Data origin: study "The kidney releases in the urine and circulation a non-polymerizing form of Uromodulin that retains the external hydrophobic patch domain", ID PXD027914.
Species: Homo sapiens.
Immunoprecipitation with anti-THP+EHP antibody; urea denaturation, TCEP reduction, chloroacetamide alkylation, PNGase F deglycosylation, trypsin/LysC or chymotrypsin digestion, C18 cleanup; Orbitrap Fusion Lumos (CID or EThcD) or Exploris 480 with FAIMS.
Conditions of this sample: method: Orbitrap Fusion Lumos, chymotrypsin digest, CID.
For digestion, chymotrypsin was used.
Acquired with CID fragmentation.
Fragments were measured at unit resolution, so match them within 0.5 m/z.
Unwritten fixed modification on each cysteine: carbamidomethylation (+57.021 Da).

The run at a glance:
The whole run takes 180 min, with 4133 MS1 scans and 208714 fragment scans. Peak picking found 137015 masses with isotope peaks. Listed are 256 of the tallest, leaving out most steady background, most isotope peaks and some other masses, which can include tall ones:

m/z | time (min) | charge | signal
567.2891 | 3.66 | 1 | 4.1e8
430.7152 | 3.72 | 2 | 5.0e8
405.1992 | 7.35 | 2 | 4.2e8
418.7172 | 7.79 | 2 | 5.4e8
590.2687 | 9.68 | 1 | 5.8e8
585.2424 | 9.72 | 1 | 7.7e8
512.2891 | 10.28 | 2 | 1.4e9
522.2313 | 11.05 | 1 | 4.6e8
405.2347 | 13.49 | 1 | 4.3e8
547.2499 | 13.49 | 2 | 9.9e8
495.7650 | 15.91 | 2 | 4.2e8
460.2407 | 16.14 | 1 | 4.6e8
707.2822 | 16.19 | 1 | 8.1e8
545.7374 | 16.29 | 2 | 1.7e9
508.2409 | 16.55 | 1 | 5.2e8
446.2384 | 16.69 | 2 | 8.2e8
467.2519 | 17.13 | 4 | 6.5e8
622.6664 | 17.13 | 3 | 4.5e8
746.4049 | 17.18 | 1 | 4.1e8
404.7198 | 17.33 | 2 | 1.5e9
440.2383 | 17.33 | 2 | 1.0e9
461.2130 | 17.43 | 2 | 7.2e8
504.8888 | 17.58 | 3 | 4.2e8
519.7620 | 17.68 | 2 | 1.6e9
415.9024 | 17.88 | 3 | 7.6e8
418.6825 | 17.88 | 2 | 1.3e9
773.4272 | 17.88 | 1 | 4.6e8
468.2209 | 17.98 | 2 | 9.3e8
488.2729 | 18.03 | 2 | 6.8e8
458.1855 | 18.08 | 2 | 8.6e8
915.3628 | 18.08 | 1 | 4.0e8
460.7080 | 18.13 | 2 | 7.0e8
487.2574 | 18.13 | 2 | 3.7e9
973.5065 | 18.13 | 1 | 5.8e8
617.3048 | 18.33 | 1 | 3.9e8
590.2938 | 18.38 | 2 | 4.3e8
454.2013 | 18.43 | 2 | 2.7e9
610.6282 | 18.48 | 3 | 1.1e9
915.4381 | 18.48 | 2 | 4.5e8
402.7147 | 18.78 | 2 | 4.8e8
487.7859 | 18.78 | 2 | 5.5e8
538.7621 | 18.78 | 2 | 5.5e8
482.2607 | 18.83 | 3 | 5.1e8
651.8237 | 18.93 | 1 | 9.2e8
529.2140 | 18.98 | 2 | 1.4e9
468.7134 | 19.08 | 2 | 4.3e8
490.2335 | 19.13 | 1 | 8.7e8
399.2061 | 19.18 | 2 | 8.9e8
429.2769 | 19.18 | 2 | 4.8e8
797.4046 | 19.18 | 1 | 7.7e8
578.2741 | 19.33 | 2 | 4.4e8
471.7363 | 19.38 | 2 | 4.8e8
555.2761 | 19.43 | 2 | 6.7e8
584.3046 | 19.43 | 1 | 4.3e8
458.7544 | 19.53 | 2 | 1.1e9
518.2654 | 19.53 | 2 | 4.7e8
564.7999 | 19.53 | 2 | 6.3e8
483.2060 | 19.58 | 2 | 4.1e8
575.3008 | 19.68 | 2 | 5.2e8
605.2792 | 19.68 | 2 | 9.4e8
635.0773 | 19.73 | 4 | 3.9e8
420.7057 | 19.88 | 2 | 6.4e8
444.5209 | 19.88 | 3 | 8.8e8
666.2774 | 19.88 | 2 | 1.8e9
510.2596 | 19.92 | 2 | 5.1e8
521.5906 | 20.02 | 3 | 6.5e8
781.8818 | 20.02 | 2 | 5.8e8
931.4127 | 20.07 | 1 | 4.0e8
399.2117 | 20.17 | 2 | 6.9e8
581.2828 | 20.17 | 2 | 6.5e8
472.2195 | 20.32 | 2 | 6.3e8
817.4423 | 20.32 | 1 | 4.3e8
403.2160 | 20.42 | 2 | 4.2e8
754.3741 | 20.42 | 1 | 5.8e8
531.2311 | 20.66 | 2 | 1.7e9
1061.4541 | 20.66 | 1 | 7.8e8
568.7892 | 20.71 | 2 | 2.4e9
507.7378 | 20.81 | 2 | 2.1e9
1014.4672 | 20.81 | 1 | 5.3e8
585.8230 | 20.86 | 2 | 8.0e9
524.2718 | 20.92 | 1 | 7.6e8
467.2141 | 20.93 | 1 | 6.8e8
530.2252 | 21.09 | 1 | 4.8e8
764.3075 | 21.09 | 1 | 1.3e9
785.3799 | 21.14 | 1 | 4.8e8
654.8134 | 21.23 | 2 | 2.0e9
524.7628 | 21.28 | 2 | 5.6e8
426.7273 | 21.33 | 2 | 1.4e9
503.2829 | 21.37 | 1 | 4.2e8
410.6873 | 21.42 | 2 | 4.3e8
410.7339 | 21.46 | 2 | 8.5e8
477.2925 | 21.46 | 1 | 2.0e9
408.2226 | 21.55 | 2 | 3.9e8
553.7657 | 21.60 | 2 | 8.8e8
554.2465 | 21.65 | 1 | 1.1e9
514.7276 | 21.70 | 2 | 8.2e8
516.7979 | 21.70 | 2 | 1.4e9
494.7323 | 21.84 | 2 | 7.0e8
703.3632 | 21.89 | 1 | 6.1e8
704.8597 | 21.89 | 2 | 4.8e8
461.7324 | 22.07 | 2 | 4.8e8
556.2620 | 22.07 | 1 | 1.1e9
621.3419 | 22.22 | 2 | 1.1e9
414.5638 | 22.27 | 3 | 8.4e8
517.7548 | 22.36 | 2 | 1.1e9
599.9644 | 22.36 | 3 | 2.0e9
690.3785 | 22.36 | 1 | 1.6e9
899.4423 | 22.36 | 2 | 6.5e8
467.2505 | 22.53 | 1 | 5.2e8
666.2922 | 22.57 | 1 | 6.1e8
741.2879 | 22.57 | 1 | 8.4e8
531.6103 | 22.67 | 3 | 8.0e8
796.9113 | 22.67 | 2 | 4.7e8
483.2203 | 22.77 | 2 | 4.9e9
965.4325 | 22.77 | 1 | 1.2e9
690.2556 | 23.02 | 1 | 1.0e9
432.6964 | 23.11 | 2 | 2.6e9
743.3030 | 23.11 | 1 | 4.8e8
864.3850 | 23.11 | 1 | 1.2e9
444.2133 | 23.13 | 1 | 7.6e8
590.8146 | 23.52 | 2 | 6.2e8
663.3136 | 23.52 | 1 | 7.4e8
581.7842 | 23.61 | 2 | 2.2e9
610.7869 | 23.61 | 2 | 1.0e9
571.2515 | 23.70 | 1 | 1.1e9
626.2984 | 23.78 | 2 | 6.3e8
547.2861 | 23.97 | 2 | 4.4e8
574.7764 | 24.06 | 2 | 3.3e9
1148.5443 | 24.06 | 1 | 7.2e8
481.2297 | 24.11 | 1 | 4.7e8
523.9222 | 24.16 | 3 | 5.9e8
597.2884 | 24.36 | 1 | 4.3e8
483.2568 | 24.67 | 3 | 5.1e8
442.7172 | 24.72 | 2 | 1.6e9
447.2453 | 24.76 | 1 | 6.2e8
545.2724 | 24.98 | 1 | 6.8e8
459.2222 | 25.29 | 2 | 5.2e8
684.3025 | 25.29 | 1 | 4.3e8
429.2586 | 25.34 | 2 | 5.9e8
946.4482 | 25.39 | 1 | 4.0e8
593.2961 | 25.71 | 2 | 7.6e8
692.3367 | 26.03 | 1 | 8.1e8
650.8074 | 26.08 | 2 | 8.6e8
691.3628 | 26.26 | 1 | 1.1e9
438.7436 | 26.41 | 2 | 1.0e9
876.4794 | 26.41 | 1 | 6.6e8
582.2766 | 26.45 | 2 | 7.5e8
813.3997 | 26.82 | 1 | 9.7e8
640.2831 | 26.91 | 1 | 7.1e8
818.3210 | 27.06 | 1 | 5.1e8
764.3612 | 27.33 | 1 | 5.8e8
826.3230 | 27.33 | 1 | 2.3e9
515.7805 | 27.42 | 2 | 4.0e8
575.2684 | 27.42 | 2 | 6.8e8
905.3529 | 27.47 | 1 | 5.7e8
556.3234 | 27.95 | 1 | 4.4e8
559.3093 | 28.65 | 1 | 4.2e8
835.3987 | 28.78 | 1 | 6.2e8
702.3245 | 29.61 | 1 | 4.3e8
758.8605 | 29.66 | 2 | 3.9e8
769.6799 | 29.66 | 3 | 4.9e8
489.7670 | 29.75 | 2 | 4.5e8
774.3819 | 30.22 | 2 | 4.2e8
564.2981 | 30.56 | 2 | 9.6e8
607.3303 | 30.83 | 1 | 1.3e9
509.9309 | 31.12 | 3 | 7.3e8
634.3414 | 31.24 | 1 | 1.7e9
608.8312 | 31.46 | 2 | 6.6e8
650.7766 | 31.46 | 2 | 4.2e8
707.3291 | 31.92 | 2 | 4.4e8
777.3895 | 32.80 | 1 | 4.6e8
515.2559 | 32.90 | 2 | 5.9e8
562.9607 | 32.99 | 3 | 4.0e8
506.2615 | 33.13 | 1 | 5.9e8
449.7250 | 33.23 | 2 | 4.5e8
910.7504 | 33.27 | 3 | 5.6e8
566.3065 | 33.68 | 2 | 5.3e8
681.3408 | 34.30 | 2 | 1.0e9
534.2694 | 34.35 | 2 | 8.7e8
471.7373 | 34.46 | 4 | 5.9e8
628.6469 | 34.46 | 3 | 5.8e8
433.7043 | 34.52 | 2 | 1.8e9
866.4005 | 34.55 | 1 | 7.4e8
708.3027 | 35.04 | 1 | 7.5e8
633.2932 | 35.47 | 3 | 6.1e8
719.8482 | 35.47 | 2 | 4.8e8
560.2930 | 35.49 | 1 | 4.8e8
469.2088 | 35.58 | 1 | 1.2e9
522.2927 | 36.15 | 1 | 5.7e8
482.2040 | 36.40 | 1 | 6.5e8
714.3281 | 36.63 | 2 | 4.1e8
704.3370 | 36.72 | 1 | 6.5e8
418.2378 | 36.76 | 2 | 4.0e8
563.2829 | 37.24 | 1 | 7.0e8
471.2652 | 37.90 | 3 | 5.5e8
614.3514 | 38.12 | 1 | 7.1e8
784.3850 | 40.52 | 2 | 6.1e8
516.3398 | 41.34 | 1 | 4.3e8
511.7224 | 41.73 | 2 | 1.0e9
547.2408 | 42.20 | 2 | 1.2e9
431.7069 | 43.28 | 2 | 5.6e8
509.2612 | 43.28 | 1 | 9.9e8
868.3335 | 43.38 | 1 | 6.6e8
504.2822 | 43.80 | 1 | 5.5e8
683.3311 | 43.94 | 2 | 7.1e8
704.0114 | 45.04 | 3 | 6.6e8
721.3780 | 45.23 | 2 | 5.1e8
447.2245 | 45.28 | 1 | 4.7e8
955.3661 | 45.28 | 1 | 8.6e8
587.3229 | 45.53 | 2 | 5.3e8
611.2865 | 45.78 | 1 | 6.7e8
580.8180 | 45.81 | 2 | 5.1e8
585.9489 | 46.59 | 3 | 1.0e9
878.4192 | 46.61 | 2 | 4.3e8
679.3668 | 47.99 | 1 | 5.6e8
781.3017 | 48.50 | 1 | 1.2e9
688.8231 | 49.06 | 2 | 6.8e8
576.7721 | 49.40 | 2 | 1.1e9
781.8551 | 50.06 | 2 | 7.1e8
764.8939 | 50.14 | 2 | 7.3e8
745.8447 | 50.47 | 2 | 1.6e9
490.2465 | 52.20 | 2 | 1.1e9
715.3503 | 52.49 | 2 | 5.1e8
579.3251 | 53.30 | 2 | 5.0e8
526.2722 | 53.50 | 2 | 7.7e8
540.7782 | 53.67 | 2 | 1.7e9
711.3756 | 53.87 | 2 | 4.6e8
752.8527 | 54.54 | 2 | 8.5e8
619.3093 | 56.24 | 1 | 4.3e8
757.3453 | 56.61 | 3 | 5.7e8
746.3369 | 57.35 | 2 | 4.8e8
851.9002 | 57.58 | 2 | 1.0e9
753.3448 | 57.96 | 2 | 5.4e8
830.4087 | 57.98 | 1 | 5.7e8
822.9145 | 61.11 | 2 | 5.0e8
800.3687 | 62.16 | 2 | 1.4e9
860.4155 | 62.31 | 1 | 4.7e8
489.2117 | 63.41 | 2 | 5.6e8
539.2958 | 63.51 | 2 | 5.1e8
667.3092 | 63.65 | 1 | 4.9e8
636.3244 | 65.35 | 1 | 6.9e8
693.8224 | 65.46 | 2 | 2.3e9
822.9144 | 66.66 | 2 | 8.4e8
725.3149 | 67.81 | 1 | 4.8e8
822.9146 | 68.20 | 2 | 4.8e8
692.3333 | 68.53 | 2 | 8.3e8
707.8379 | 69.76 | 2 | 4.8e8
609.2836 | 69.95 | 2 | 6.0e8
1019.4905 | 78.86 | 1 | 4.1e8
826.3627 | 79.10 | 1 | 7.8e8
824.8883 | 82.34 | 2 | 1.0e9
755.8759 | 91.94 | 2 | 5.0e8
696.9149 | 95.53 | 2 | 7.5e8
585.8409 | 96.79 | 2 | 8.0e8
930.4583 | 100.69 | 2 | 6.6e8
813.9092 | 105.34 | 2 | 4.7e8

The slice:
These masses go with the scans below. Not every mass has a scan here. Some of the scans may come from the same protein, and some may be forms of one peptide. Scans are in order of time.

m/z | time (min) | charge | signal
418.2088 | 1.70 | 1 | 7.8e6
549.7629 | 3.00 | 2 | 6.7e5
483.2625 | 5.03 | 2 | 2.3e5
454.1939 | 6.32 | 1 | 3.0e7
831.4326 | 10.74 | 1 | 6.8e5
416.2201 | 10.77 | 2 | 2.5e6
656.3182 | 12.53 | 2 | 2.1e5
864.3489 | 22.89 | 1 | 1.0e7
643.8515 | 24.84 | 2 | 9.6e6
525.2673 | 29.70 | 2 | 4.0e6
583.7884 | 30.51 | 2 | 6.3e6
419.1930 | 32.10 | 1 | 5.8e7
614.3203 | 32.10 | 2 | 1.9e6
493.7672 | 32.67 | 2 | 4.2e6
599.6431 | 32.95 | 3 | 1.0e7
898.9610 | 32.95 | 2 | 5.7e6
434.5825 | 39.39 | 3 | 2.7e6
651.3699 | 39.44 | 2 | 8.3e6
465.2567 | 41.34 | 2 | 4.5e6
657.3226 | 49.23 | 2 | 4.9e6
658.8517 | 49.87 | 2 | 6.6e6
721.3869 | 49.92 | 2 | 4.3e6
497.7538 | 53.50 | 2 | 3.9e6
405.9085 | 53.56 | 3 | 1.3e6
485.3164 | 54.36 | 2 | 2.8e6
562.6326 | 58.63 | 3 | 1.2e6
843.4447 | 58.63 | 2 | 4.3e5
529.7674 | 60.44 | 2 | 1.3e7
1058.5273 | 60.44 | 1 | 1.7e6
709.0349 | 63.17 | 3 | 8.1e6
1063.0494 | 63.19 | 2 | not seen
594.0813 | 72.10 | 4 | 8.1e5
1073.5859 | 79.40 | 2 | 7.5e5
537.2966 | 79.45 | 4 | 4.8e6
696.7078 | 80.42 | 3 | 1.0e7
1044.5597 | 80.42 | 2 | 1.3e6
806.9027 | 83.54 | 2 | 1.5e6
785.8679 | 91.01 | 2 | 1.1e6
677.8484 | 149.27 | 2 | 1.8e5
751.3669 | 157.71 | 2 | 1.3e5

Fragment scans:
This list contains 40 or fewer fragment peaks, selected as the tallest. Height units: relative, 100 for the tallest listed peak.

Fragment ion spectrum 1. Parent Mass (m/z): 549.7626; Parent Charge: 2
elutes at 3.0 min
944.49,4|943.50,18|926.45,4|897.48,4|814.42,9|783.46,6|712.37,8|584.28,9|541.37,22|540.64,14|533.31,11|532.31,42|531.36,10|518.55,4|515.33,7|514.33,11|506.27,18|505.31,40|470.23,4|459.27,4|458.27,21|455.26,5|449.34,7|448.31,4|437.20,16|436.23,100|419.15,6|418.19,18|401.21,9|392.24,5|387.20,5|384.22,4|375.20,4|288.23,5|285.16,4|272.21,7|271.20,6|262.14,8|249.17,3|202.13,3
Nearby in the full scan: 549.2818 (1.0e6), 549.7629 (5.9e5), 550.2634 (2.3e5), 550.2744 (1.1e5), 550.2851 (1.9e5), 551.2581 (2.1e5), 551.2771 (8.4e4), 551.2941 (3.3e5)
Peptide call: SNNAKEAVEH
Posterior probability: 99%
Not ruled out: -
Identified fragments: y2 at 285.16, y3 at 384.22, y4 at 455.26, y5 at 584.28, y6 at 712.37, y7 at 783.46, y7^2 at 392.24, y8 at 897.48, y8^2 at 449.34, b2 at 202.13, b4 at 387.20, b5 at 515.33, b8 at 814.42, b9 at 943.50, b9-NH3 at 926.45, a3 at 288.23, precursor-H2O^2 at 540.64, b9 M+1 at 944.49

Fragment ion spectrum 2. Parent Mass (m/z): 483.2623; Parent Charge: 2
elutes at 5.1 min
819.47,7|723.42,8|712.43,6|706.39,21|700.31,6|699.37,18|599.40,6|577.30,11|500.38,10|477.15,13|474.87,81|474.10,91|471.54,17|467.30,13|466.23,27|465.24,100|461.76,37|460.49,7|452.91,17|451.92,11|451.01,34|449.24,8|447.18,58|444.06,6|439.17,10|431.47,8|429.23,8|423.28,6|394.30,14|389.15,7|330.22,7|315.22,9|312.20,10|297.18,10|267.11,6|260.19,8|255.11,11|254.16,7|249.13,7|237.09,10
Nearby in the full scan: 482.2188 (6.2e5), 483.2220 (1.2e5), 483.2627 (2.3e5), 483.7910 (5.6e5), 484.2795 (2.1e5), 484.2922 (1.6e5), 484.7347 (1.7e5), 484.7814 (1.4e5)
Peptide call: RPHADELK
Posterior probability: 50%
Not ruled out: -
Identified fragments: y2 at 260.19, y3 at 389.15, y6 at 712.43, b2 at 254.16, b5 at 577.30, b6 at 706.39, b7 at 819.47, b2-NH3 at 237.09, b4-H2O at 444.06, precursor-H2O^2 at 474.10

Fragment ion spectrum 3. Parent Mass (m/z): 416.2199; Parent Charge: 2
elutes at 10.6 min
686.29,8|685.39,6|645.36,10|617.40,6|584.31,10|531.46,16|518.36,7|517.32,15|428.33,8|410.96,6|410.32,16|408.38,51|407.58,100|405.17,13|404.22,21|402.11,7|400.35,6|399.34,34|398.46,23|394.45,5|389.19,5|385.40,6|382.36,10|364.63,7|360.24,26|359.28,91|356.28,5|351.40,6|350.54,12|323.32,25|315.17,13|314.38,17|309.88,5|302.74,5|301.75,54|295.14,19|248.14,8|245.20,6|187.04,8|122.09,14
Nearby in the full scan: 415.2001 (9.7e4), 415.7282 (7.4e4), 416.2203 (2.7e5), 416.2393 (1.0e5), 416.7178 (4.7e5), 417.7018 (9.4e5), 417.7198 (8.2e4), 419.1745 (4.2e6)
Peptide call: ADQLRTQ
Posterior probability: 99%
Not ruled out: -
Identified fragments: y2 at 248.14, y3 at 404.22, y4 at 517.32, y5 at 645.36, y5^2 at 323.32, b2 at 187.04, b3 at 315.17, b4 at 428.33, b5 at 584.31, b6 at 685.39, y5-H2O^2 at 314.38, precursor-H2O^2 at 407.58, y4 M+1 at 518.36

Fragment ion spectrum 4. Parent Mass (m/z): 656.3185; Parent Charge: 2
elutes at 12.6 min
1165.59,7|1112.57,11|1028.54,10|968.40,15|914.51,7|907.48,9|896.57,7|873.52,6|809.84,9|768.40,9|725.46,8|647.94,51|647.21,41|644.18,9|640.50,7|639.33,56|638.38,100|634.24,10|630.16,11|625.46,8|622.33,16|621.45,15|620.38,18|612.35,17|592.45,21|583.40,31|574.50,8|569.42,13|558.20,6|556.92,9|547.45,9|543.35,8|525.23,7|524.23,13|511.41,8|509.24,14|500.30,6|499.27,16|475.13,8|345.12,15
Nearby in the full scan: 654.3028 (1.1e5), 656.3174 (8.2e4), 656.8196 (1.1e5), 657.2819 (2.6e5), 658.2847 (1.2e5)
Peptide call: AQDTQEKLNHQ
Posterior probability: 99%
Not ruled out: -
Identified fragments: y4 at 511.41, y5 at 639.33, y6 at 768.40, y8^2 at 499.27, y9 at 1112.57, y9^2 at 556.92, b8 at 914.51, b9 at 1028.54, b10 at 1165.59, b10^2 at 583.40, y5-NH3 at 622.33, precursor-H2O^2 at 647.21, y5 M+1 at 640.50

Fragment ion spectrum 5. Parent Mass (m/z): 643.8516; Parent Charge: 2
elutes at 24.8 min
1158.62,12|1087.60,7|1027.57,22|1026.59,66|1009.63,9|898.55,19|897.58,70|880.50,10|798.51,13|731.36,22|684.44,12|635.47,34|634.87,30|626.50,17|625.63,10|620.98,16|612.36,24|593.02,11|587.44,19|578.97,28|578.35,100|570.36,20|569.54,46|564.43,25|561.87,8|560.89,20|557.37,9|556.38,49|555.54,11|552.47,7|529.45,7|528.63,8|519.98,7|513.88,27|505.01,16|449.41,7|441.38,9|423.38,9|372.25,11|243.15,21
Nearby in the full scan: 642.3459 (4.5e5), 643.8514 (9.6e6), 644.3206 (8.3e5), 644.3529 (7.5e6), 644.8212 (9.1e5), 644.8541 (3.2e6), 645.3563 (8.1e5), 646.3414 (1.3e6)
Peptide call: KAKIDQNVEEL
Posterior probability: 99%
Not ruled out: -
Identified fragments: y6 at 731.36, y9 at 1087.60, y10 at 1158.62, b4 at 441.38, b5 at 556.38, b6 at 684.44, b7 at 798.51, b8 at 897.58, b8^2 at 449.41, b9 at 1026.59, b9^2 at 513.88, b10^2 at 578.35, y2-H2O at 243.15, y3-H2O at 372.25, b4-H2O at 423.38, b8-NH3 at 880.50, b9-NH3 at 1009.63, precursor-H2O^2 at 634.87, b5 M+1 at 557.37, b8 M+1 at 898.55, b9 M+1 at 1027.57

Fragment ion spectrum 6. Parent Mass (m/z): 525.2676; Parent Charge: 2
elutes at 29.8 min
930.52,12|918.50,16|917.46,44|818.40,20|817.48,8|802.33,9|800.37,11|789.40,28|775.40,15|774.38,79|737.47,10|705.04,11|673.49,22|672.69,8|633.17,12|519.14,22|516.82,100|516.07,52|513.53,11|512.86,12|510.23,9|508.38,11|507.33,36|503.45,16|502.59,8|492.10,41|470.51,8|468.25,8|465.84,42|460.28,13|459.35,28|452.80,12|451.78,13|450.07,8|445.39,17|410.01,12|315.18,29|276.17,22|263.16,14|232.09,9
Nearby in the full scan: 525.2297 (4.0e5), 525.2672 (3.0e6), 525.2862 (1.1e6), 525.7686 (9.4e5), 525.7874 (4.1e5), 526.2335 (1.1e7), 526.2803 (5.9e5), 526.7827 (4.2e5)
Peptide call: FQDKLGEVN
Posterior probability: 99%
Not ruled out: -
Identified fragments: y2 at 232.09, y7 at 774.38, y8^2 at 451.78, b2 at 276.17, b4 at 519.14, b7 at 818.40, b8 at 917.46, b8^2 at 459.35, b7-H2O at 800.37, precursor-H2O^2 at 516.07, y7 M+1 at 775.40, b8 M+1 at 918.50

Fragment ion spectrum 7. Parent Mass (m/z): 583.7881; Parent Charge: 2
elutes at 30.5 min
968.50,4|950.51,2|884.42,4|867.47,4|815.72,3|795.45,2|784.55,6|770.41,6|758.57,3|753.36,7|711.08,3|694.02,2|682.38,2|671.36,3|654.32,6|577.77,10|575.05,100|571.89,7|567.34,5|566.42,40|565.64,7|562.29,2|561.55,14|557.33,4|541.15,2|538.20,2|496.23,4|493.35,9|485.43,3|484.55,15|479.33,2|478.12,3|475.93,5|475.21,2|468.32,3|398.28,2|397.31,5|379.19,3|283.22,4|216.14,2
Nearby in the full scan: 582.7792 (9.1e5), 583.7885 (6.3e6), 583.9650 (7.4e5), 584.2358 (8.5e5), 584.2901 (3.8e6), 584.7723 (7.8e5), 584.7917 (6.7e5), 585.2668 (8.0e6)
Peptide call: QDKLGEVNTY
Posterior probability: 99%
Not ruled out: -
Identified fragments: y2 at 283.22, y3 at 397.31, y4 at 496.23, y6 at 682.38, y7 at 795.45, b6 at 671.36, b7 at 770.41, b8 at 884.42, b9^2 at 493.35, y3-H2O at 379.19, b4-NH3 at 468.32, b6-NH3 at 654.32, b7-NH3 at 753.36, b8-NH3 at 867.47, b9-NH3 at 968.50, b9-H2O^2 at 484.55, a2 at 216.14, precursor-H2O^2 at 575.05

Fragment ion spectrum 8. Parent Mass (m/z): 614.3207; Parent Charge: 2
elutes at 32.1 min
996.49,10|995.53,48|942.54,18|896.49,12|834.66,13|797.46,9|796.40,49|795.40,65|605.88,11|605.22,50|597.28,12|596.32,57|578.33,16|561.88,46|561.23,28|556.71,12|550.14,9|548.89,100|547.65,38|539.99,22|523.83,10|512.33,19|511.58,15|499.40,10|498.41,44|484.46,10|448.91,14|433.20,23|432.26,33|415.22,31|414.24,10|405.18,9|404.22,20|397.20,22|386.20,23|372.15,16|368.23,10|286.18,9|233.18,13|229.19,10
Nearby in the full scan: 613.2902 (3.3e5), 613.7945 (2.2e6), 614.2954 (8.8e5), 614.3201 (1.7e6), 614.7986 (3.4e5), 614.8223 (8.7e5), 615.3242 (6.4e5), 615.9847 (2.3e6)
Peptide call: REPGAGAQEVTL
Posterior probability: 85%
Not ruled out: -
Identified fragments: y2 at 233.18, y10 at 942.54, b2 at 286.18, b9 at 896.49, b9^2 at 448.91, b10 at 995.53, b10^2 at 498.41, b11^2 at 548.89, precursor-H2O^2 at 605.22, b10 M+1 at 996.49

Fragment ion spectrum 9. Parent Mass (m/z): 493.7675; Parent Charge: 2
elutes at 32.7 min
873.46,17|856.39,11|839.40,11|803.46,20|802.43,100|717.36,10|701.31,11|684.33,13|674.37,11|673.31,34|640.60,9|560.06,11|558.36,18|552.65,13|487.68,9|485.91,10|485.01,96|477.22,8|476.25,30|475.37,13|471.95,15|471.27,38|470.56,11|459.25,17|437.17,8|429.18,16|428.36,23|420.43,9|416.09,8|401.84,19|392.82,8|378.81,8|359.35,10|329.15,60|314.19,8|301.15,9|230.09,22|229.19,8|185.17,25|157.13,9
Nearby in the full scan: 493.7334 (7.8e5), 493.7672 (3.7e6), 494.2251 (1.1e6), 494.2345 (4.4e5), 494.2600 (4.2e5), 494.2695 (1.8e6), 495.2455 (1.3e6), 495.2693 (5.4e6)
Peptide call: LAEDVRGNL
Posterior probability: 99%
Not ruled out: -
Identified fragments: y4 at 459.25, y4^2 at 230.09, y5 at 558.36, y6 at 673.31, y7 at 802.43, y7^2 at 401.84, y8 at 873.46, y8^2 at 437.17, b2 at 185.17, b3 at 314.19, b6 at 684.33, y7-H2O^2 at 392.82, y8-NH3 at 856.39, a2 at 157.13, b8^2 or y8-H2O^2 at 428.36, precursor-H2O^2 at 485.01, y6 M+1 at 674.37, y7 M+1 at 803.46

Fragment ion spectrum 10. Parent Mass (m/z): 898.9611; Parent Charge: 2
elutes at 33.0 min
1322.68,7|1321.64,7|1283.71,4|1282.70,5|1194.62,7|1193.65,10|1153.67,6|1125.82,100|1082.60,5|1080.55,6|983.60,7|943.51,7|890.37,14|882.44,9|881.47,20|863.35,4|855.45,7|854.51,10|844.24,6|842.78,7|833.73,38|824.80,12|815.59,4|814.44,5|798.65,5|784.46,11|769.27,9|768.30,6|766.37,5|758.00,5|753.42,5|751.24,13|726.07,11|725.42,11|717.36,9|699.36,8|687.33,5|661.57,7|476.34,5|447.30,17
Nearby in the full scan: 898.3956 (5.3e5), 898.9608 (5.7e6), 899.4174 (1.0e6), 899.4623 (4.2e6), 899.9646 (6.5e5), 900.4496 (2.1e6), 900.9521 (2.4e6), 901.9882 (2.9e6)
Against scan 1, this peptide measures about 698.40 Da heavier. Recurring here: that scan's b8 and b9. Shifted by that mass, divided by the ion's charge: scan 1's y2 to 983.60 (y8 here), y3 to 1082.60 (y9 here), y4 to 1153.67 (y10 here), y5 to 1282.70 (y11 here), y8^2 to 798.65 (y14^2 here).
Peptide call: SNNAKEAVEHLQKSEL
Posterior probability: 99%
Not ruled out: -
Identified fragments: y4 at 476.34, y6 at 717.36, y7 at 854.51, y8 at 983.60, y9 at 1082.60, y10 at 1153.67, y11 at 1282.70, y14^2 at 798.65, b8 at 814.44, b9 at 943.51, b10 at 1080.55, b11 at 1193.65, b12 at 1321.64, b13^2 at 725.42, b14^2 at 769.27, b15^2 at 833.73, y6-H2O at 699.36, a7 at 687.33, b11 M+1 at 1194.62, y11 M+1 at 1283.71, b12 M+1 at 1322.68

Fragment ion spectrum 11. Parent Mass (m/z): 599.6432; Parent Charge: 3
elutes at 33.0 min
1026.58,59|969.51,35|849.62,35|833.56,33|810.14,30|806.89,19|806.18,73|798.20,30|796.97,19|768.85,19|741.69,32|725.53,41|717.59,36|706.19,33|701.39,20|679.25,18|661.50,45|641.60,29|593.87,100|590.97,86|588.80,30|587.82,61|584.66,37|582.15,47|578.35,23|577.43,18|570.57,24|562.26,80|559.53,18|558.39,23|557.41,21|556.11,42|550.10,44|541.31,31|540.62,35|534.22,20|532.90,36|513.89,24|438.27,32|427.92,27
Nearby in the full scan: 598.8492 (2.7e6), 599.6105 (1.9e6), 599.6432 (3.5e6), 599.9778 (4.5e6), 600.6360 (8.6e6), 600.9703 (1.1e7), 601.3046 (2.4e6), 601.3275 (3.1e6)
Same neutral mass as scan 10, in a different charge state and at about the same time. Recurring here: that scan's b13^2, b14^2, b15^2 and y6.
Peptide call: SNNAKEAVEHLQKSEL
Posterior probability: 99%
Not ruled out: -
Identified fragments: y6 at 717.59, y7^2 at 427.92, y10^2 at 577.43, y12^2 at 706.19, y13^2 at 741.69, b10^2 at 540.62, b12^2 at 661.50, b13^2 at 725.53, b14^2 at 768.85, b15^2 at 833.56, b15^3 at 556.11, y14^3 or y9-H2O^2 at 532.90, precursor-H2O^3 at 593.87

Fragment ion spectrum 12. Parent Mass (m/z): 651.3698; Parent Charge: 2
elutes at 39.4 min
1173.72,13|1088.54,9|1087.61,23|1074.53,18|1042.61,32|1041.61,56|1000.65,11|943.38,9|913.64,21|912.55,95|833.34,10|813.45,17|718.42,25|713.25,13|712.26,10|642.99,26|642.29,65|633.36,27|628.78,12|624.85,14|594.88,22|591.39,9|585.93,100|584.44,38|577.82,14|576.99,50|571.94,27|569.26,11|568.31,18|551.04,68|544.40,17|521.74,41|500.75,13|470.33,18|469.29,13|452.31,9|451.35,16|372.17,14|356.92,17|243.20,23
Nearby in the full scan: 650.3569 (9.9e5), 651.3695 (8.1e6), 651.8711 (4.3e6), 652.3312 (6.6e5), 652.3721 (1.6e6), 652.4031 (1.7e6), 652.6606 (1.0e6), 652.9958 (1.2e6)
Peptide call: KVKIDQTVEEL
Posterior probability: 99%
Not ruled out: -
Identified fragments: y6 at 718.42, y7 at 833.34, y9 at 1074.53, y10 at 1173.72, b4 at 469.29, b5 at 584.44, b6^2 at 356.92, b7 at 813.45, b8 at 912.55, b9 at 1041.61, b10^2 at 585.93, y2-H2O at 243.20, y3-H2O at 372.17, b4-H2O at 451.35, precursor-H2O^2 at 642.29, b8 M+1 at 913.64, b9 M+1 at 1042.61

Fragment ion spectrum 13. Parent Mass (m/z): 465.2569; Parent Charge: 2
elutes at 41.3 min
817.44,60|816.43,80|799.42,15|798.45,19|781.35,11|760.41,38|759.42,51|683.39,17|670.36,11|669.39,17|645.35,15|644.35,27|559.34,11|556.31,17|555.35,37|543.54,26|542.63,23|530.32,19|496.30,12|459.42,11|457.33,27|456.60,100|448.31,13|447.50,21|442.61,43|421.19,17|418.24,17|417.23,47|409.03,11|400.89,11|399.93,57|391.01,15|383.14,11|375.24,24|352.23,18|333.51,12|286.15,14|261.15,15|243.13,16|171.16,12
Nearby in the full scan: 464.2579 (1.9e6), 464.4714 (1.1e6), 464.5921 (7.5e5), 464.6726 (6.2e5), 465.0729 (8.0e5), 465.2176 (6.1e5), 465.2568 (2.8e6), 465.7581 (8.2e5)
Peptide call: IGDNLREL
Posterior probability: 99%
Not ruled out: -
Identified fragments: y2 at 261.15, y3 at 417.23, y4 at 530.32, y5 at 644.35, y6 at 759.42, y7 at 816.43, b2 at 171.16, b3 at 286.15, b6 at 669.39, b7 at 798.45, y2-H2O at 243.13, b4-NH3 at 383.14, b5-NH3 at 496.30, b7-NH3 at 781.35, b7^2 or y7-H2O^2 at 399.93, precursor-H2O^2 at 456.60, y3 M+1 at 418.24, y5 M+1 at 645.35

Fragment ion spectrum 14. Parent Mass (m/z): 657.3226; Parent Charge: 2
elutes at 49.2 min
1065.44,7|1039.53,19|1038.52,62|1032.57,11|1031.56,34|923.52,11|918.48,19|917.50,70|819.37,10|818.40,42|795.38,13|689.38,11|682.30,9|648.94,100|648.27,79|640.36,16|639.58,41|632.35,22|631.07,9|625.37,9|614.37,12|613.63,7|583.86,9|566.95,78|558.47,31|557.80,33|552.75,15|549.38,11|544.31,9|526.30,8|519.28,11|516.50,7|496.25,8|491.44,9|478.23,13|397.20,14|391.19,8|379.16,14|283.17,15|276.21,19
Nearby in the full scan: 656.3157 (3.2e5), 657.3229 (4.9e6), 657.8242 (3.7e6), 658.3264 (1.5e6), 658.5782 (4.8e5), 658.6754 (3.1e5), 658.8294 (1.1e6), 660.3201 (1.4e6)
Against scan 7, this peptide measures about 147.07 Da heavier. Shared peaks include scan 7's y2, y3, y4, y6 and y7. Shifted by that mass, divided by the ion's charge: scan 7's b6 to 818.40 (b7 here), b7 to 917.50 (b8 here), b8 to 1031.56 (b9 here), b9^2 to 566.95 (b10^2 here).
Peptide call: FQDKLGEVNTY
Posterior probability: 99%
Not ruled out: -
Identified fragments: y2 at 283.17, y3 at 397.20, y4 at 496.25, y5 at 625.37, y6 at 682.30, y7 at 795.38, y8 at 923.52, y9 at 1038.52, y10^2 at 583.86, b2 at 276.21, b3 at 391.19, b4 at 519.28, b5 at 632.35, b6 at 689.38, b7 at 818.40, b8 at 917.50, b9 at 1031.56, b9^2 at 516.50, b10^2 at 566.95, y3-H2O at 379.16, y4-H2O at 478.23, b5-H2O at 614.37, precursor-H2O^2 at 648.27, b7 M+1 at 819.37, b8 M+1 at 918.48, b9 M+1 at 1032.57, y9 M+1 at 1039.53

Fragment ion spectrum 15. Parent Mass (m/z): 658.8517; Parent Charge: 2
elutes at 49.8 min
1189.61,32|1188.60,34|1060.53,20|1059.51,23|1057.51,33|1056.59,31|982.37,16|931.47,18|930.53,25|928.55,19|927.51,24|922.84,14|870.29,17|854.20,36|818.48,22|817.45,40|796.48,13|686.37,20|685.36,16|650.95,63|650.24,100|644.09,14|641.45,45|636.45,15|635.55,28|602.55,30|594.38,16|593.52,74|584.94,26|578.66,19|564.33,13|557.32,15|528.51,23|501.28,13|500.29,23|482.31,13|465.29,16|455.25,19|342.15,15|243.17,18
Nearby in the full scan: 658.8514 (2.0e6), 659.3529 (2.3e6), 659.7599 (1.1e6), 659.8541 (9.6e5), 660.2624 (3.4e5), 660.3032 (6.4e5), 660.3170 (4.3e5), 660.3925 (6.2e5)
Peptide call: KEEIGKELEEL
Posterior probability: 99%
Not ruled out: -
Identified fragments: y7 at 817.45, y8 at 930.53, y9 at 1059.51, y10 at 1188.60, b4 at 500.29, b5 at 557.32, b6 at 685.36, b8 at 927.51, b9 at 1056.59, b10^2 at 593.52, y2-H2O at 243.17, b4-H2O at 482.31, b7-H2O at 796.48, precursor-H2O^2 at 650.24, y7 M+1 at 818.48, y8 M+1 at 931.47, y10 M+1 at 1189.61

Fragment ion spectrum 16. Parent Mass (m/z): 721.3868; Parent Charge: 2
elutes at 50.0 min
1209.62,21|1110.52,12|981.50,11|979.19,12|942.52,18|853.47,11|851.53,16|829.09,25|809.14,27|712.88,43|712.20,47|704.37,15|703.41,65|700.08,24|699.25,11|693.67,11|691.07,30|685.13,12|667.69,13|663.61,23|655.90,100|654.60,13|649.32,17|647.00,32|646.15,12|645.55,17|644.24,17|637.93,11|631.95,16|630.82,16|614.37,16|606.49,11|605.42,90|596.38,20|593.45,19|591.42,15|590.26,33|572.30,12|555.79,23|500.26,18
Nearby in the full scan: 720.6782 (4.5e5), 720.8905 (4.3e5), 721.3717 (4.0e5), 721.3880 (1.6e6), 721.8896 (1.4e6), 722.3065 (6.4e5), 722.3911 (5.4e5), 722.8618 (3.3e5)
Against scan 8, the neutral mass is about 214.13 Da heavier. The peaks in common include scan 8's y10. Moved by the same mass, divided by the ion's charge: scan 8's b2 to 500.26 (b4 here), b9 to 1110.52 (b11 here), b10 to 1209.62 (b12 here), b11^2 to 655.90 (b13^2 here).
Peptide call: TLREPGAGAQEVTL
Posterior probability: 99%
Not ruled out: -
Identified fragments: y10 at 942.52, y12^2 at 614.37, b4 at 500.26, b6 at 654.60, b9 at 853.47, b10 at 981.50, b11 at 1110.52, b12 at 1209.62, b13^2 at 655.90, y5-NH3 at 572.30, b12^2 or y12-H2O^2 at 605.42, precursor-H2O^2 at 712.20

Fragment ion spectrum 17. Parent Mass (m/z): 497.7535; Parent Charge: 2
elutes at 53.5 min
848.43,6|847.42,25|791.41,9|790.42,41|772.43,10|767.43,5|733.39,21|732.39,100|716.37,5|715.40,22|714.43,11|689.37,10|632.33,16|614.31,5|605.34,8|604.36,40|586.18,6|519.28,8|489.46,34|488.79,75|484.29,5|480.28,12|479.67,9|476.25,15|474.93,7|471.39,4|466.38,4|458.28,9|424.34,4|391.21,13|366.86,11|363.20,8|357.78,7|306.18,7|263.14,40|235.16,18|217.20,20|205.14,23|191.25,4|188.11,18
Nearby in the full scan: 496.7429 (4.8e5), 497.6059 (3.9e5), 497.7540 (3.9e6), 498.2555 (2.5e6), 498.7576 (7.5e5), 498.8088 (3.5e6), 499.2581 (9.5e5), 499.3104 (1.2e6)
Peptide call: FDQKLGTW
Posterior probability: 99%
Not ruled out: -
Identified fragments: y1 at 205.14, y2 at 306.18, y4 at 476.25, y5 at 604.36, y6 at 732.39, y6^2 at 366.86, y7 at 847.42, y7^2 at 424.34, b2 at 263.14, b3 at 391.21, b4 at 519.28, b5 at 632.33, b6 at 689.37, b7 at 790.42, y1-NH3 at 188.11, y4-H2O at 458.28, y6-H2O at 714.43, y6-NH3 at 715.40, y6-H2O^2 at 357.78, b5-H2O at 614.31, b7-H2O at 772.43, a2 at 235.16, y3 or a3 at 363.20, precursor-H2O^2 at 488.79, y5 M+1 at 605.34, y6-NH3 M+1 at 716.37, y6 M+1 at 733.39, b7 M+1 at 791.41, y7 M+1 at 848.43

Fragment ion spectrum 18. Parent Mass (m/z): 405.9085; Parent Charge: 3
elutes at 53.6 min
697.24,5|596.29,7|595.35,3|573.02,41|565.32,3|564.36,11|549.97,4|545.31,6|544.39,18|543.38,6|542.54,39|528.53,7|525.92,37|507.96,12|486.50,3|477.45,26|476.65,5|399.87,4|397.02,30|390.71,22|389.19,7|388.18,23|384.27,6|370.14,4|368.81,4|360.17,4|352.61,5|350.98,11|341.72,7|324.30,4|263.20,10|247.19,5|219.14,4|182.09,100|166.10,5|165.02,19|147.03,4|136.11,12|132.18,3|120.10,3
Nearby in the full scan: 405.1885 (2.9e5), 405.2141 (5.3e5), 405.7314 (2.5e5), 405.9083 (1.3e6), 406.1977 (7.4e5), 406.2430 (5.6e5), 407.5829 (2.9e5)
Peptide call: AGDLQKKLVPF
Posterior probability: 99%
Not ruled out: -
Identified fragments: y2 at 263.20, y9^2 at 544.39, y10^2 at 573.02, b9^2 at 477.45, b10^2 at 525.92, b10^3 at 350.98, b6-H2O at 595.35, F immonium at 120.10

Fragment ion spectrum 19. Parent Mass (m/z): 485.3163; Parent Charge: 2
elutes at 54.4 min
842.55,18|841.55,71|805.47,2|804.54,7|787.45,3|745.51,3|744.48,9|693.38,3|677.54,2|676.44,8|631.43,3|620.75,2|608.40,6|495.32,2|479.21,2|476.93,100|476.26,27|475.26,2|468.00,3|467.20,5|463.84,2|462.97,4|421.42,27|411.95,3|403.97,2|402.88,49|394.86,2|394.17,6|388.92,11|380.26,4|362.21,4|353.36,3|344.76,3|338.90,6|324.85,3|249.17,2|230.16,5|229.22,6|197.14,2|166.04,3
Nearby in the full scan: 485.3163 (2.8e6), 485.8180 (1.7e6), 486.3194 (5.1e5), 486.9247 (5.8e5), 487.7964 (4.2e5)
Peptide call: KPIRLPVF
Posterior probability: 99%
Not ruled out: -
Identified fragments: y1 at 166.04, y3 at 362.21, y4 at 475.26, y5 at 631.43, y6 at 744.48, y7 at 841.55, y7^2 at 421.42, b4 at 495.32, b5 at 608.40, b7 at 804.54, b7^2 at 402.88, b7-NH3 at 787.45, precursor-H2O^2 at 476.26, y6 M+1 at 745.51, b7 M+1 at 805.47, y7 M+1 at 842.55

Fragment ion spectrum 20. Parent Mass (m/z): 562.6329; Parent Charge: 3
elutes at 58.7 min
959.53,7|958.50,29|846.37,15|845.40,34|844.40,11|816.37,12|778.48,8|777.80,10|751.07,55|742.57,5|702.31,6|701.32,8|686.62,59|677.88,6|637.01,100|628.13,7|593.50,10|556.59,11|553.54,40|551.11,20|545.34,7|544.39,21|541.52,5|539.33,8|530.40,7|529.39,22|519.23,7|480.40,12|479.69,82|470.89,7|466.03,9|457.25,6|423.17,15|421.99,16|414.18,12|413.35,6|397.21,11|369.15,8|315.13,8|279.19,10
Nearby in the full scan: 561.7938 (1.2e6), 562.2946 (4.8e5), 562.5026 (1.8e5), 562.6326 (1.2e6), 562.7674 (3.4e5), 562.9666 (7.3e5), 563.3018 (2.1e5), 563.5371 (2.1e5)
Peptide call: ANEVSQKIGDNLREL
Posterior probability: 99%
Not ruled out: -
Identified fragments: y7 at 816.37, y9^2 at 529.39, y10^2 at 593.50, y11^2 at 637.01, y12^2 at 686.62, y13^2 at 751.07, y14^3 at 539.33, b3 at 315.13, b4 at 414.18, b14^2 at 777.80, b4-NH3 at 397.21, precursor-H2O^3 at 556.59

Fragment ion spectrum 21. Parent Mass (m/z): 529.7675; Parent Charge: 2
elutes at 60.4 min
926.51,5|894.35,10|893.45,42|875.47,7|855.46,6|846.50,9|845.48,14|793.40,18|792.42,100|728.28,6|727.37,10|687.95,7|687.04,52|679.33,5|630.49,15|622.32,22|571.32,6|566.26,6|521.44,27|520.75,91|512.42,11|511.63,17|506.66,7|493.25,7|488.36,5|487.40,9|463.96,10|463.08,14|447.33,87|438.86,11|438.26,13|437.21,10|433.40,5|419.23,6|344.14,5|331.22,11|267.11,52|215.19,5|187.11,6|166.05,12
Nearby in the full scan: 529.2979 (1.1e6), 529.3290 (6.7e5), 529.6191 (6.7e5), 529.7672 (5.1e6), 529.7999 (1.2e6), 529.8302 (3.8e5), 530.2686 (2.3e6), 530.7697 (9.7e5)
Peptide call: NHQLEGLTF
Posterior probability: 99%
Not ruled out: -
Identified fragments: y1 at 166.05, y2 at 267.11, y4 at 437.21, y5 at 566.26, b4 at 493.25, b5 at 622.32, b7 at 792.42, b8 at 893.45, b8^2 at 447.33, y4-H2O at 419.23, y8-H2O at 926.51, b8-H2O at 875.47, precursor-H2O^2 at 520.75, b7 M+1 at 793.40, b8 M+1 at 894.35

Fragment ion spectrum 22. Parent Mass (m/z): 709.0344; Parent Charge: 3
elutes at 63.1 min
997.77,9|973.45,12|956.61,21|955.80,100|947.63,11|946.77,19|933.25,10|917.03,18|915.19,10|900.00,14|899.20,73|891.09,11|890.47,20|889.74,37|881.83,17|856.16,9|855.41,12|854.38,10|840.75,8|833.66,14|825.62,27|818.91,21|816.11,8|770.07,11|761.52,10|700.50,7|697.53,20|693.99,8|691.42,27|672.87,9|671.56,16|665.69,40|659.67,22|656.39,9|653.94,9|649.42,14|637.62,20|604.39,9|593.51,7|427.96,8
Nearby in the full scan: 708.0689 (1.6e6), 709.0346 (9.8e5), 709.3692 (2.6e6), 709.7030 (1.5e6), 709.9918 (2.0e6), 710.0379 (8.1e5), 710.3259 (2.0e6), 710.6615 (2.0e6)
Compared with scan 11, the neutral mass is about 328.17 Da heavier. Recurring here: scan 11's y7^2. Moved by the same mass, divided by the ion's charge: that scan's b12^2 to 825.62 (b15^2 here), b13^2 to 889.74 (b16^2 here), b14^2 to 933.25 (b17^2 here), b15^2 to 997.77 (b18^2 here), b15^3 to 665.69 (b18^3 here).
Peptide call: SQLSNNAKEAVEHLQKSEL
Posterior probability: 99%
Not ruled out: -
Identified fragments: y5 at 604.39, y7 at 854.38, y7^2 at 427.96, y15^2 at 855.41, y16^2 at 899.20, y17^2 at 955.80, y17^3 at 637.62, b14^2 at 761.52, b15^2 at 825.62, b16^2 at 889.74, b16^3 at 593.51, b17^2 at 933.25, b18^2 at 997.77, b18^3 at 665.69, y6-NH3 at 700.50

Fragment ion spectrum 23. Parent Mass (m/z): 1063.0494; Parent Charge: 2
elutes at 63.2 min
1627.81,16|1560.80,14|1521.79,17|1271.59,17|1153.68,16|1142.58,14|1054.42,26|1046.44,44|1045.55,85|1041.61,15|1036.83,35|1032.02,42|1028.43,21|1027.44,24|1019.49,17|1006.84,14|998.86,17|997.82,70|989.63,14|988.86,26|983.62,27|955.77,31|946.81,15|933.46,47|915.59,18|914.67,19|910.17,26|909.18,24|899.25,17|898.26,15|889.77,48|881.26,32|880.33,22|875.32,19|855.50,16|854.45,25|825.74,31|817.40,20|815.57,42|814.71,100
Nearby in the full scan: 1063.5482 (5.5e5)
The same neutral mass as scan 22, in a different charge state and at about the same time. The peaks in common include scan 22's b18^2, y7, y16^2 and y17^2.
Peptide call: SQLSNNAKEAVEHLQKSEL
Posterior probability: 99%
Not ruled out: -
Identified fragments: y7 at 854.45, y8 at 983.62, y10 at 1153.68, y16^2 at 899.25, y17^2 at 955.77, y18^2 at 1019.49, b11 at 1142.58, b12 at 1271.59, b14 at 1521.79, b18^2 at 997.82, y7 M+1 at 855.50

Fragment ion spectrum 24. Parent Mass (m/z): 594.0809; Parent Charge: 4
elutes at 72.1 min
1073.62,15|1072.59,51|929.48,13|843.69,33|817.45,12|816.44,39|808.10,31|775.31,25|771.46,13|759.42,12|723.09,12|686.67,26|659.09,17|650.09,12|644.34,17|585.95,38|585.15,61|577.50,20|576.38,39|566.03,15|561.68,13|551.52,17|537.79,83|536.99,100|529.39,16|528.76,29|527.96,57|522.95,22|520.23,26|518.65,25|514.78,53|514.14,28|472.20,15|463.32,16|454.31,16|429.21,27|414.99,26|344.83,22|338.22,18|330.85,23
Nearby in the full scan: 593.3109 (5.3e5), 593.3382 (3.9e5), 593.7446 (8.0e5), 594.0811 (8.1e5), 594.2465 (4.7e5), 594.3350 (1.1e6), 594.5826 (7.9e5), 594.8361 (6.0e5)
Compared with scan 20, the neutral mass is about 687.42 Da heavier. The peaks in common include scan 20's y7, y9^2 and y12^2.
Peptide call: ARLLPHANEVSQKIGDNLREL
Posterior probability: 99%
Not ruled out: -
Identified fragments: y5 at 644.34, y7 at 816.44, y8 at 929.48, y9^2 at 529.39, y12^2 at 686.67, y15^2 at 843.69, b4 at 454.31, b6^2 at 344.83, b12^2 at 659.09, b13^2 at 723.09, b12-H2O^2 at 650.09, b10^2 or b5 at 551.52, y6 or b7 at 759.42, y14^2 or b15^2 at 808.10, y7 M+1 at 817.45

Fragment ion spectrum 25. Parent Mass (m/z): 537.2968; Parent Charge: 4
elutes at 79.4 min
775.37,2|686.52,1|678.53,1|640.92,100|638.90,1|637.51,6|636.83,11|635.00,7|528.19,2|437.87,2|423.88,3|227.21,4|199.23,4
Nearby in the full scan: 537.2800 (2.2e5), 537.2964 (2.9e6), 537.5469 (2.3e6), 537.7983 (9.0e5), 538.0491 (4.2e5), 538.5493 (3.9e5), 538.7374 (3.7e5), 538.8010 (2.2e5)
Peptide call: LLPHANEVSQKIGDNLREL
Posterior probability: 60%
Not ruled out: -
Identified fragments: y11^2 at 636.83, y17^3 at 640.92, b2 at 227.21, b7 at 775.37, b8^2 at 437.87, a2 at 199.23

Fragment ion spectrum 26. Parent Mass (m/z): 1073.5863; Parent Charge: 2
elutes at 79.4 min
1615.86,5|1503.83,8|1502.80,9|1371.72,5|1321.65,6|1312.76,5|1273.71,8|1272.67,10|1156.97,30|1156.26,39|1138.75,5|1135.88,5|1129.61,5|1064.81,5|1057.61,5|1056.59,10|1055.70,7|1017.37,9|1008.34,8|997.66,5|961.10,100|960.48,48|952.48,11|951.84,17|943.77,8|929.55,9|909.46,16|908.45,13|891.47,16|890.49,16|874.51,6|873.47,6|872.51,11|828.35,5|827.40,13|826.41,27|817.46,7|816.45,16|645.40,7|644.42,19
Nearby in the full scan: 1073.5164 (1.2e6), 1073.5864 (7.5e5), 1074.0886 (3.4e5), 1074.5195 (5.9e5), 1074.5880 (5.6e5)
Against scan 24, the neutral mass is about 227.14 Da lighter. Recurring here: that scan's y5, y7 and y8.
Peptide call: LLPHANEVSQKIGDNLREL
Posterior probability: 99%
Not ruled out: -
Identified fragments: y5 at 644.42, y7 at 816.45, y8 at 929.55, y11 at 1272.67, y12 at 1371.72, y17^2 at 960.48, y18^2 at 1017.37, b8 at 874.51, b14 at 1502.80, b17^2 at 943.77, b12-H2O at 1312.76, precursor-H2O^2 at 1064.81, y5 M+1 at 645.40, y7 M+1 at 817.46, y11 M+1 at 1273.71, b14 M+1 at 1503.83

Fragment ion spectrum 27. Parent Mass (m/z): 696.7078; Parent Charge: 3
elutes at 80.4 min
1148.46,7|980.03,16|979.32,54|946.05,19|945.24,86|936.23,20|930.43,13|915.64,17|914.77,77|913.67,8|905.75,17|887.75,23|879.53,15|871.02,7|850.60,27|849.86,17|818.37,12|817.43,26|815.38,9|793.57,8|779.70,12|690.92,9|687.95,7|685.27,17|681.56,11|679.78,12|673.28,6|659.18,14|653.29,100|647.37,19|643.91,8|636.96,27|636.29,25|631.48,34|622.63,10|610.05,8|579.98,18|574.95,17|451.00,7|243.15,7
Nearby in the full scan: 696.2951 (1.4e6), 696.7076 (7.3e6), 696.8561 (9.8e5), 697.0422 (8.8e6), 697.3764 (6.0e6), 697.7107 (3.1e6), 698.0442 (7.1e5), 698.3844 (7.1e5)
Compared with scan 15, this peptide measures about 771.41 Da heavier. The peaks in common include scan 15's y7 and y8. Moved by the same mass, divided by the ion's charge: scan 15's b10^2 to 979.32 (b17^2 here).
Peptide call: AKDSEKLKEEIGKELEEL
Posterior probability: 99%
Not ruled out: -
Identified fragments: y7 at 817.43, y8 at 930.43, y13^2 at 779.70, y15^2 at 887.75, y16^2 at 945.24, y17^3 at 673.28, b8^2 at 451.00, b10^2 at 579.98, b11^2 at 636.29, b14^2 at 793.57, b15^2 at 849.86, b16^2 at 914.77, b16^3 at 610.05, b17^2 at 979.32, b17^3 at 653.29, y2-H2O at 243.15, b6 or y11^2 at 659.18, precursor-H2O^3 at 690.92, y7 M+1 at 818.37

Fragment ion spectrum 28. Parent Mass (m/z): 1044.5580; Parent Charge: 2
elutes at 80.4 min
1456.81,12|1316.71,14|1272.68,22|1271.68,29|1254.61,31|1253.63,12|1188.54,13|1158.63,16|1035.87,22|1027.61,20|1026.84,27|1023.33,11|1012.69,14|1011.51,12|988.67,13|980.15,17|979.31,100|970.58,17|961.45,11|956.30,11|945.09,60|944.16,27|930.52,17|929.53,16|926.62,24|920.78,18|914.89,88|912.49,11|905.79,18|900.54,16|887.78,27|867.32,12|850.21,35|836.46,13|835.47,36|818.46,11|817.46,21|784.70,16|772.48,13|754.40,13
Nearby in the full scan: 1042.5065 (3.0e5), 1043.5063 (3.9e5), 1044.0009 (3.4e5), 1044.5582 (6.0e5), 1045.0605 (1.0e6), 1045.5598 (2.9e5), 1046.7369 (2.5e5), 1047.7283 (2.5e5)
Same neutral mass as scan 27, in a different charge state and at about the same time. Shared peaks include scan 27's b15^2, b17^2, y7, y8, y15^2 and y16^2.
Peptide call: AKDSEKLKEEIGKELEEL
Posterior probability: 99%
Not ruled out: -
Identified fragments: y7 at 817.46, y8 at 930.52, y10 at 1188.54, y11 at 1316.71, y15^2 at 887.78, y16^2 at 945.09, b7 at 772.48, b8 at 900.54, b10 at 1158.63, b11 at 1271.68, b13 at 1456.81, b15^2 at 850.21, b17^2 at 979.31, y8-H2O at 912.49, b7-H2O at 754.40, b9-H2O at 1011.51, b11-H2O at 1253.63, y7 M+1 at 818.46, b11 M+1 at 1272.68

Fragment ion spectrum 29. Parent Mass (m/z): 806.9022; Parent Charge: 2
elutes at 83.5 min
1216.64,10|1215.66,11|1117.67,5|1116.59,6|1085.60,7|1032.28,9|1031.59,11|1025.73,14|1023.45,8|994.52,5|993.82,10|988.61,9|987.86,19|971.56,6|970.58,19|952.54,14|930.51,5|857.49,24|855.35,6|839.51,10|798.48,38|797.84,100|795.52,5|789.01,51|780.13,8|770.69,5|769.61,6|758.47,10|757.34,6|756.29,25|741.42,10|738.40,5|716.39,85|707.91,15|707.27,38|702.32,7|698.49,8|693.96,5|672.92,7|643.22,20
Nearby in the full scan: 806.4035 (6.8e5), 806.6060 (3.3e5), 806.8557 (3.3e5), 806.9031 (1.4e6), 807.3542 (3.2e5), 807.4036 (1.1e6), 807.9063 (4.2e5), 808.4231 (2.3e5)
Peptide call: no peptide assigned

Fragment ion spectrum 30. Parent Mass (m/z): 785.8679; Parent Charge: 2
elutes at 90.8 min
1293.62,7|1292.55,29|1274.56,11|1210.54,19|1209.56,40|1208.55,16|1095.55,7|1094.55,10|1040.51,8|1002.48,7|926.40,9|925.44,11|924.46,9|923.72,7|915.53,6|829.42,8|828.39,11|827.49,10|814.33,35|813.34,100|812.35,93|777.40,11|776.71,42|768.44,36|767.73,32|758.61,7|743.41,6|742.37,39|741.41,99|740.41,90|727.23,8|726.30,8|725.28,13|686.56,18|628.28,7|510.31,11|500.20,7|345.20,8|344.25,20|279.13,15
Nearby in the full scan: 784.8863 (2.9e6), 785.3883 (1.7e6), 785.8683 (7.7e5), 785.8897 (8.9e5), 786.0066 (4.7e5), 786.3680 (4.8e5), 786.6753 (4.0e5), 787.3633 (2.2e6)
Peptide call: LTAASSPSEVDSFPY
Posterior probability: 90%
Not ruled out: -
Identified fragments: y2 at 279.13, y6 at 727.23, b13 at 1292.55, b13-H2O at 1274.56, a10 at 915.53, b10-H2O or y8-H2O at 925.44, y9 or b11-H2O at 1040.51, precursor-H2O^2 at 776.71, b13 M+1 at 1293.62

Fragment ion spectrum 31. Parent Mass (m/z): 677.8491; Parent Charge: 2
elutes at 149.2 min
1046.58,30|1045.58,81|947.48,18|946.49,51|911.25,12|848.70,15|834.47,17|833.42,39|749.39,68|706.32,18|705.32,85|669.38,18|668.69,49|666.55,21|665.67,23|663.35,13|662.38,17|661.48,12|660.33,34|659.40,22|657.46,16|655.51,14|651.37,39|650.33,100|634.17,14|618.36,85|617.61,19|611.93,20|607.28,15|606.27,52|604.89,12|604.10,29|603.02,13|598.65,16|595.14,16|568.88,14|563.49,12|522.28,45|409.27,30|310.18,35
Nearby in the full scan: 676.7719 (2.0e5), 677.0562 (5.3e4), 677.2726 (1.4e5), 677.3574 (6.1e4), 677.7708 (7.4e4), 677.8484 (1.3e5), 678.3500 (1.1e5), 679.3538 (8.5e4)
Peptide call: VYEDVVQIVSGF
Posterior probability: 99%
Not ruled out: -
Identified fragments: y3 at 310.18, y4 at 409.27, y5 at 522.28, y6 at 650.33, y7 at 749.39, b5 at 606.27, b6 at 705.32, b7 at 833.42, b8 at 946.49, b9 at 1045.58, precursor-H2O^2 at 668.69, b5 M+1 at 607.28, y6 M+1 at 651.37, b6 M+1 at 706.32, b7 M+1 at 834.47, b8 M+1 at 947.48, b9 M+1 at 1046.58

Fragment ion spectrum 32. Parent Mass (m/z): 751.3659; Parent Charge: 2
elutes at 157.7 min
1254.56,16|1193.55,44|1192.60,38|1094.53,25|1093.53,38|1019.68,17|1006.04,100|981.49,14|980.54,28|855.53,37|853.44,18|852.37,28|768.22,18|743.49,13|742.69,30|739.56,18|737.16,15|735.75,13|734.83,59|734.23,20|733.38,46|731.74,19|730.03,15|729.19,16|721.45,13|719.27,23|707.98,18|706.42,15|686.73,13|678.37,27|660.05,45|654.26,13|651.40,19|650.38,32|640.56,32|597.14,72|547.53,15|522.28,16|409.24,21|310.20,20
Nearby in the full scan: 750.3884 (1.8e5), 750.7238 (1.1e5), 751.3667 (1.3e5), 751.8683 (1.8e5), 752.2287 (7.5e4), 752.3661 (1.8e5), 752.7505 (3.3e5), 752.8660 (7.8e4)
Compared with scan 31, this peptide measures about 147.03 Da heavier. The peaks in common include scan 31's y3, y4, y5 and y6. Shifted by that mass: scan 31's b6 to 852.37 (b7 here), b7 to 980.54 (b8 here), b8 to 1093.53 (b9 here), b9 to 1192.60 (b10 here).
Peptide call: M(ox)VYEDVVQIVSGF
Posterior probability: 90%
Not ruled out: -
Identified fragments: y3 at 310.20, y4 at 409.24, y5 at 522.28, y6 at 650.38, b5 at 654.26, b7 at 852.37, b8 at 980.54, b9 at 1093.53, b10 at 1192.60, precursor-H2O^2 at 742.69, b7 M+1 at 853.44, b8 M+1 at 981.49, b9 M+1 at 1094.53

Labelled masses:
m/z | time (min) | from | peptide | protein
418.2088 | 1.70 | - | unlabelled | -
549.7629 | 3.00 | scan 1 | SNNAKEAVEH | APOA4
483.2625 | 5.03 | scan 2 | RPHADELK (only a guess) | APOA4, if the peptide is right
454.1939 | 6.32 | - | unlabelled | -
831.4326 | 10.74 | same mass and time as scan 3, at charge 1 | ADQLRTQ | APOA4
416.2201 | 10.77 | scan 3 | ADQLRTQ | APOA4
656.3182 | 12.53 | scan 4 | AQDTQEKLNHQ | APOA4
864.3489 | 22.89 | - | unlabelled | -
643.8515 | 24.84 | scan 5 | KAKIDQNVEEL | APOA4
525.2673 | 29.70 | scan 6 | FQDKLGEVN | APOA4
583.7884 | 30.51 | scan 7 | QDKLGEVNTY | APOA4
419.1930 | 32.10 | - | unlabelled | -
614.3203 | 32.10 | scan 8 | REPGAGAQEVTL | FAM171A1
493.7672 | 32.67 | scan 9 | LAEDVRGNL | APOA4
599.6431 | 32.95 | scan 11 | SNNAKEAVEHLQKSEL | APOA4
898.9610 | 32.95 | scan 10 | SNNAKEAVEHLQKSEL | APOA4
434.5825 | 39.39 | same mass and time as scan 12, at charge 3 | KVKIDQTVEEL | APOA4
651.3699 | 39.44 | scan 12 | KVKIDQTVEEL | APOA4
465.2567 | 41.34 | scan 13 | IGDNLREL | APOA4
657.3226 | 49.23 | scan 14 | FQDKLGEVNTY | APOA4
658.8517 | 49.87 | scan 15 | KEEIGKELEEL | APOA4
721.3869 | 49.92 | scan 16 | TLREPGAGAQEVTL | FAM171A1
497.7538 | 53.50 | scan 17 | FDQKLGTW | FAM171A1
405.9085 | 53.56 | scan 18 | AGDLQKKLVPF | APOA4
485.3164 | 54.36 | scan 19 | KPIRLPVF | FAM171A1
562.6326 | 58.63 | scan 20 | ANEVSQKIGDNLREL | APOA4
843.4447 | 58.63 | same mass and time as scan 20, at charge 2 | ANEVSQKIGDNLREL | APOA4
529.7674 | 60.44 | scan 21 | NHQLEGLTF | APOA4
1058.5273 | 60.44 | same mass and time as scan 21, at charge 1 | NHQLEGLTF | APOA4
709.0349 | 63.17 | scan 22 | SQLSNNAKEAVEHLQKSEL | APOA4
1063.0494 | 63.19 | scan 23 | SQLSNNAKEAVEHLQKSEL | APOA4
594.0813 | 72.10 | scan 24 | ARLLPHANEVSQKIGDNLREL | APOA4
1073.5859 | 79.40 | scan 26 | LLPHANEVSQKIGDNLREL | APOA4
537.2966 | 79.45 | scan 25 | LLPHANEVSQKIGDNLREL (uncertain) | APOA4, if the peptide is right
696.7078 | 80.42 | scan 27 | AKDSEKLKEEIGKELEEL | APOA4
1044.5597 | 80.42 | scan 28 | AKDSEKLKEEIGKELEEL | APOA4
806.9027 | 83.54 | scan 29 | unlabelled | -
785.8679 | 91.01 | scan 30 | LTAASSPSEVDSFPY | FAM171A1
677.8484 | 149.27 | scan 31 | VYEDVVQIVSGF | FAM171A1
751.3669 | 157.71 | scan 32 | M(ox)VYEDVVQIVSGF | FAM171A1

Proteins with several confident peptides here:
- Scans 1, 3, 4, 5, 6, 7, 9, 10, 11, 12, 13, 14, 15, 18, 20, 21, 22, 23, 24, 26, 27 and 28: 19 peptides of Apolipoprotein A-IV (APOA4, P06727). These scans cover residues 36-54, 62-83, 92-109, 111-131, 139-145, 187-197, 209-219, 227-243 and 270-278 of its 396 residues. Scans 2 and 25 may belong here too.
- Scans 8, 16, 17, 19, 30, 31 and 32: 7 peptides of Protein FAM171A1 (FAM171A1, Q5VUB5). These scans cover residues 23-36, 103-110, 126-138, 169-183 and 247-254 of its 890 residues.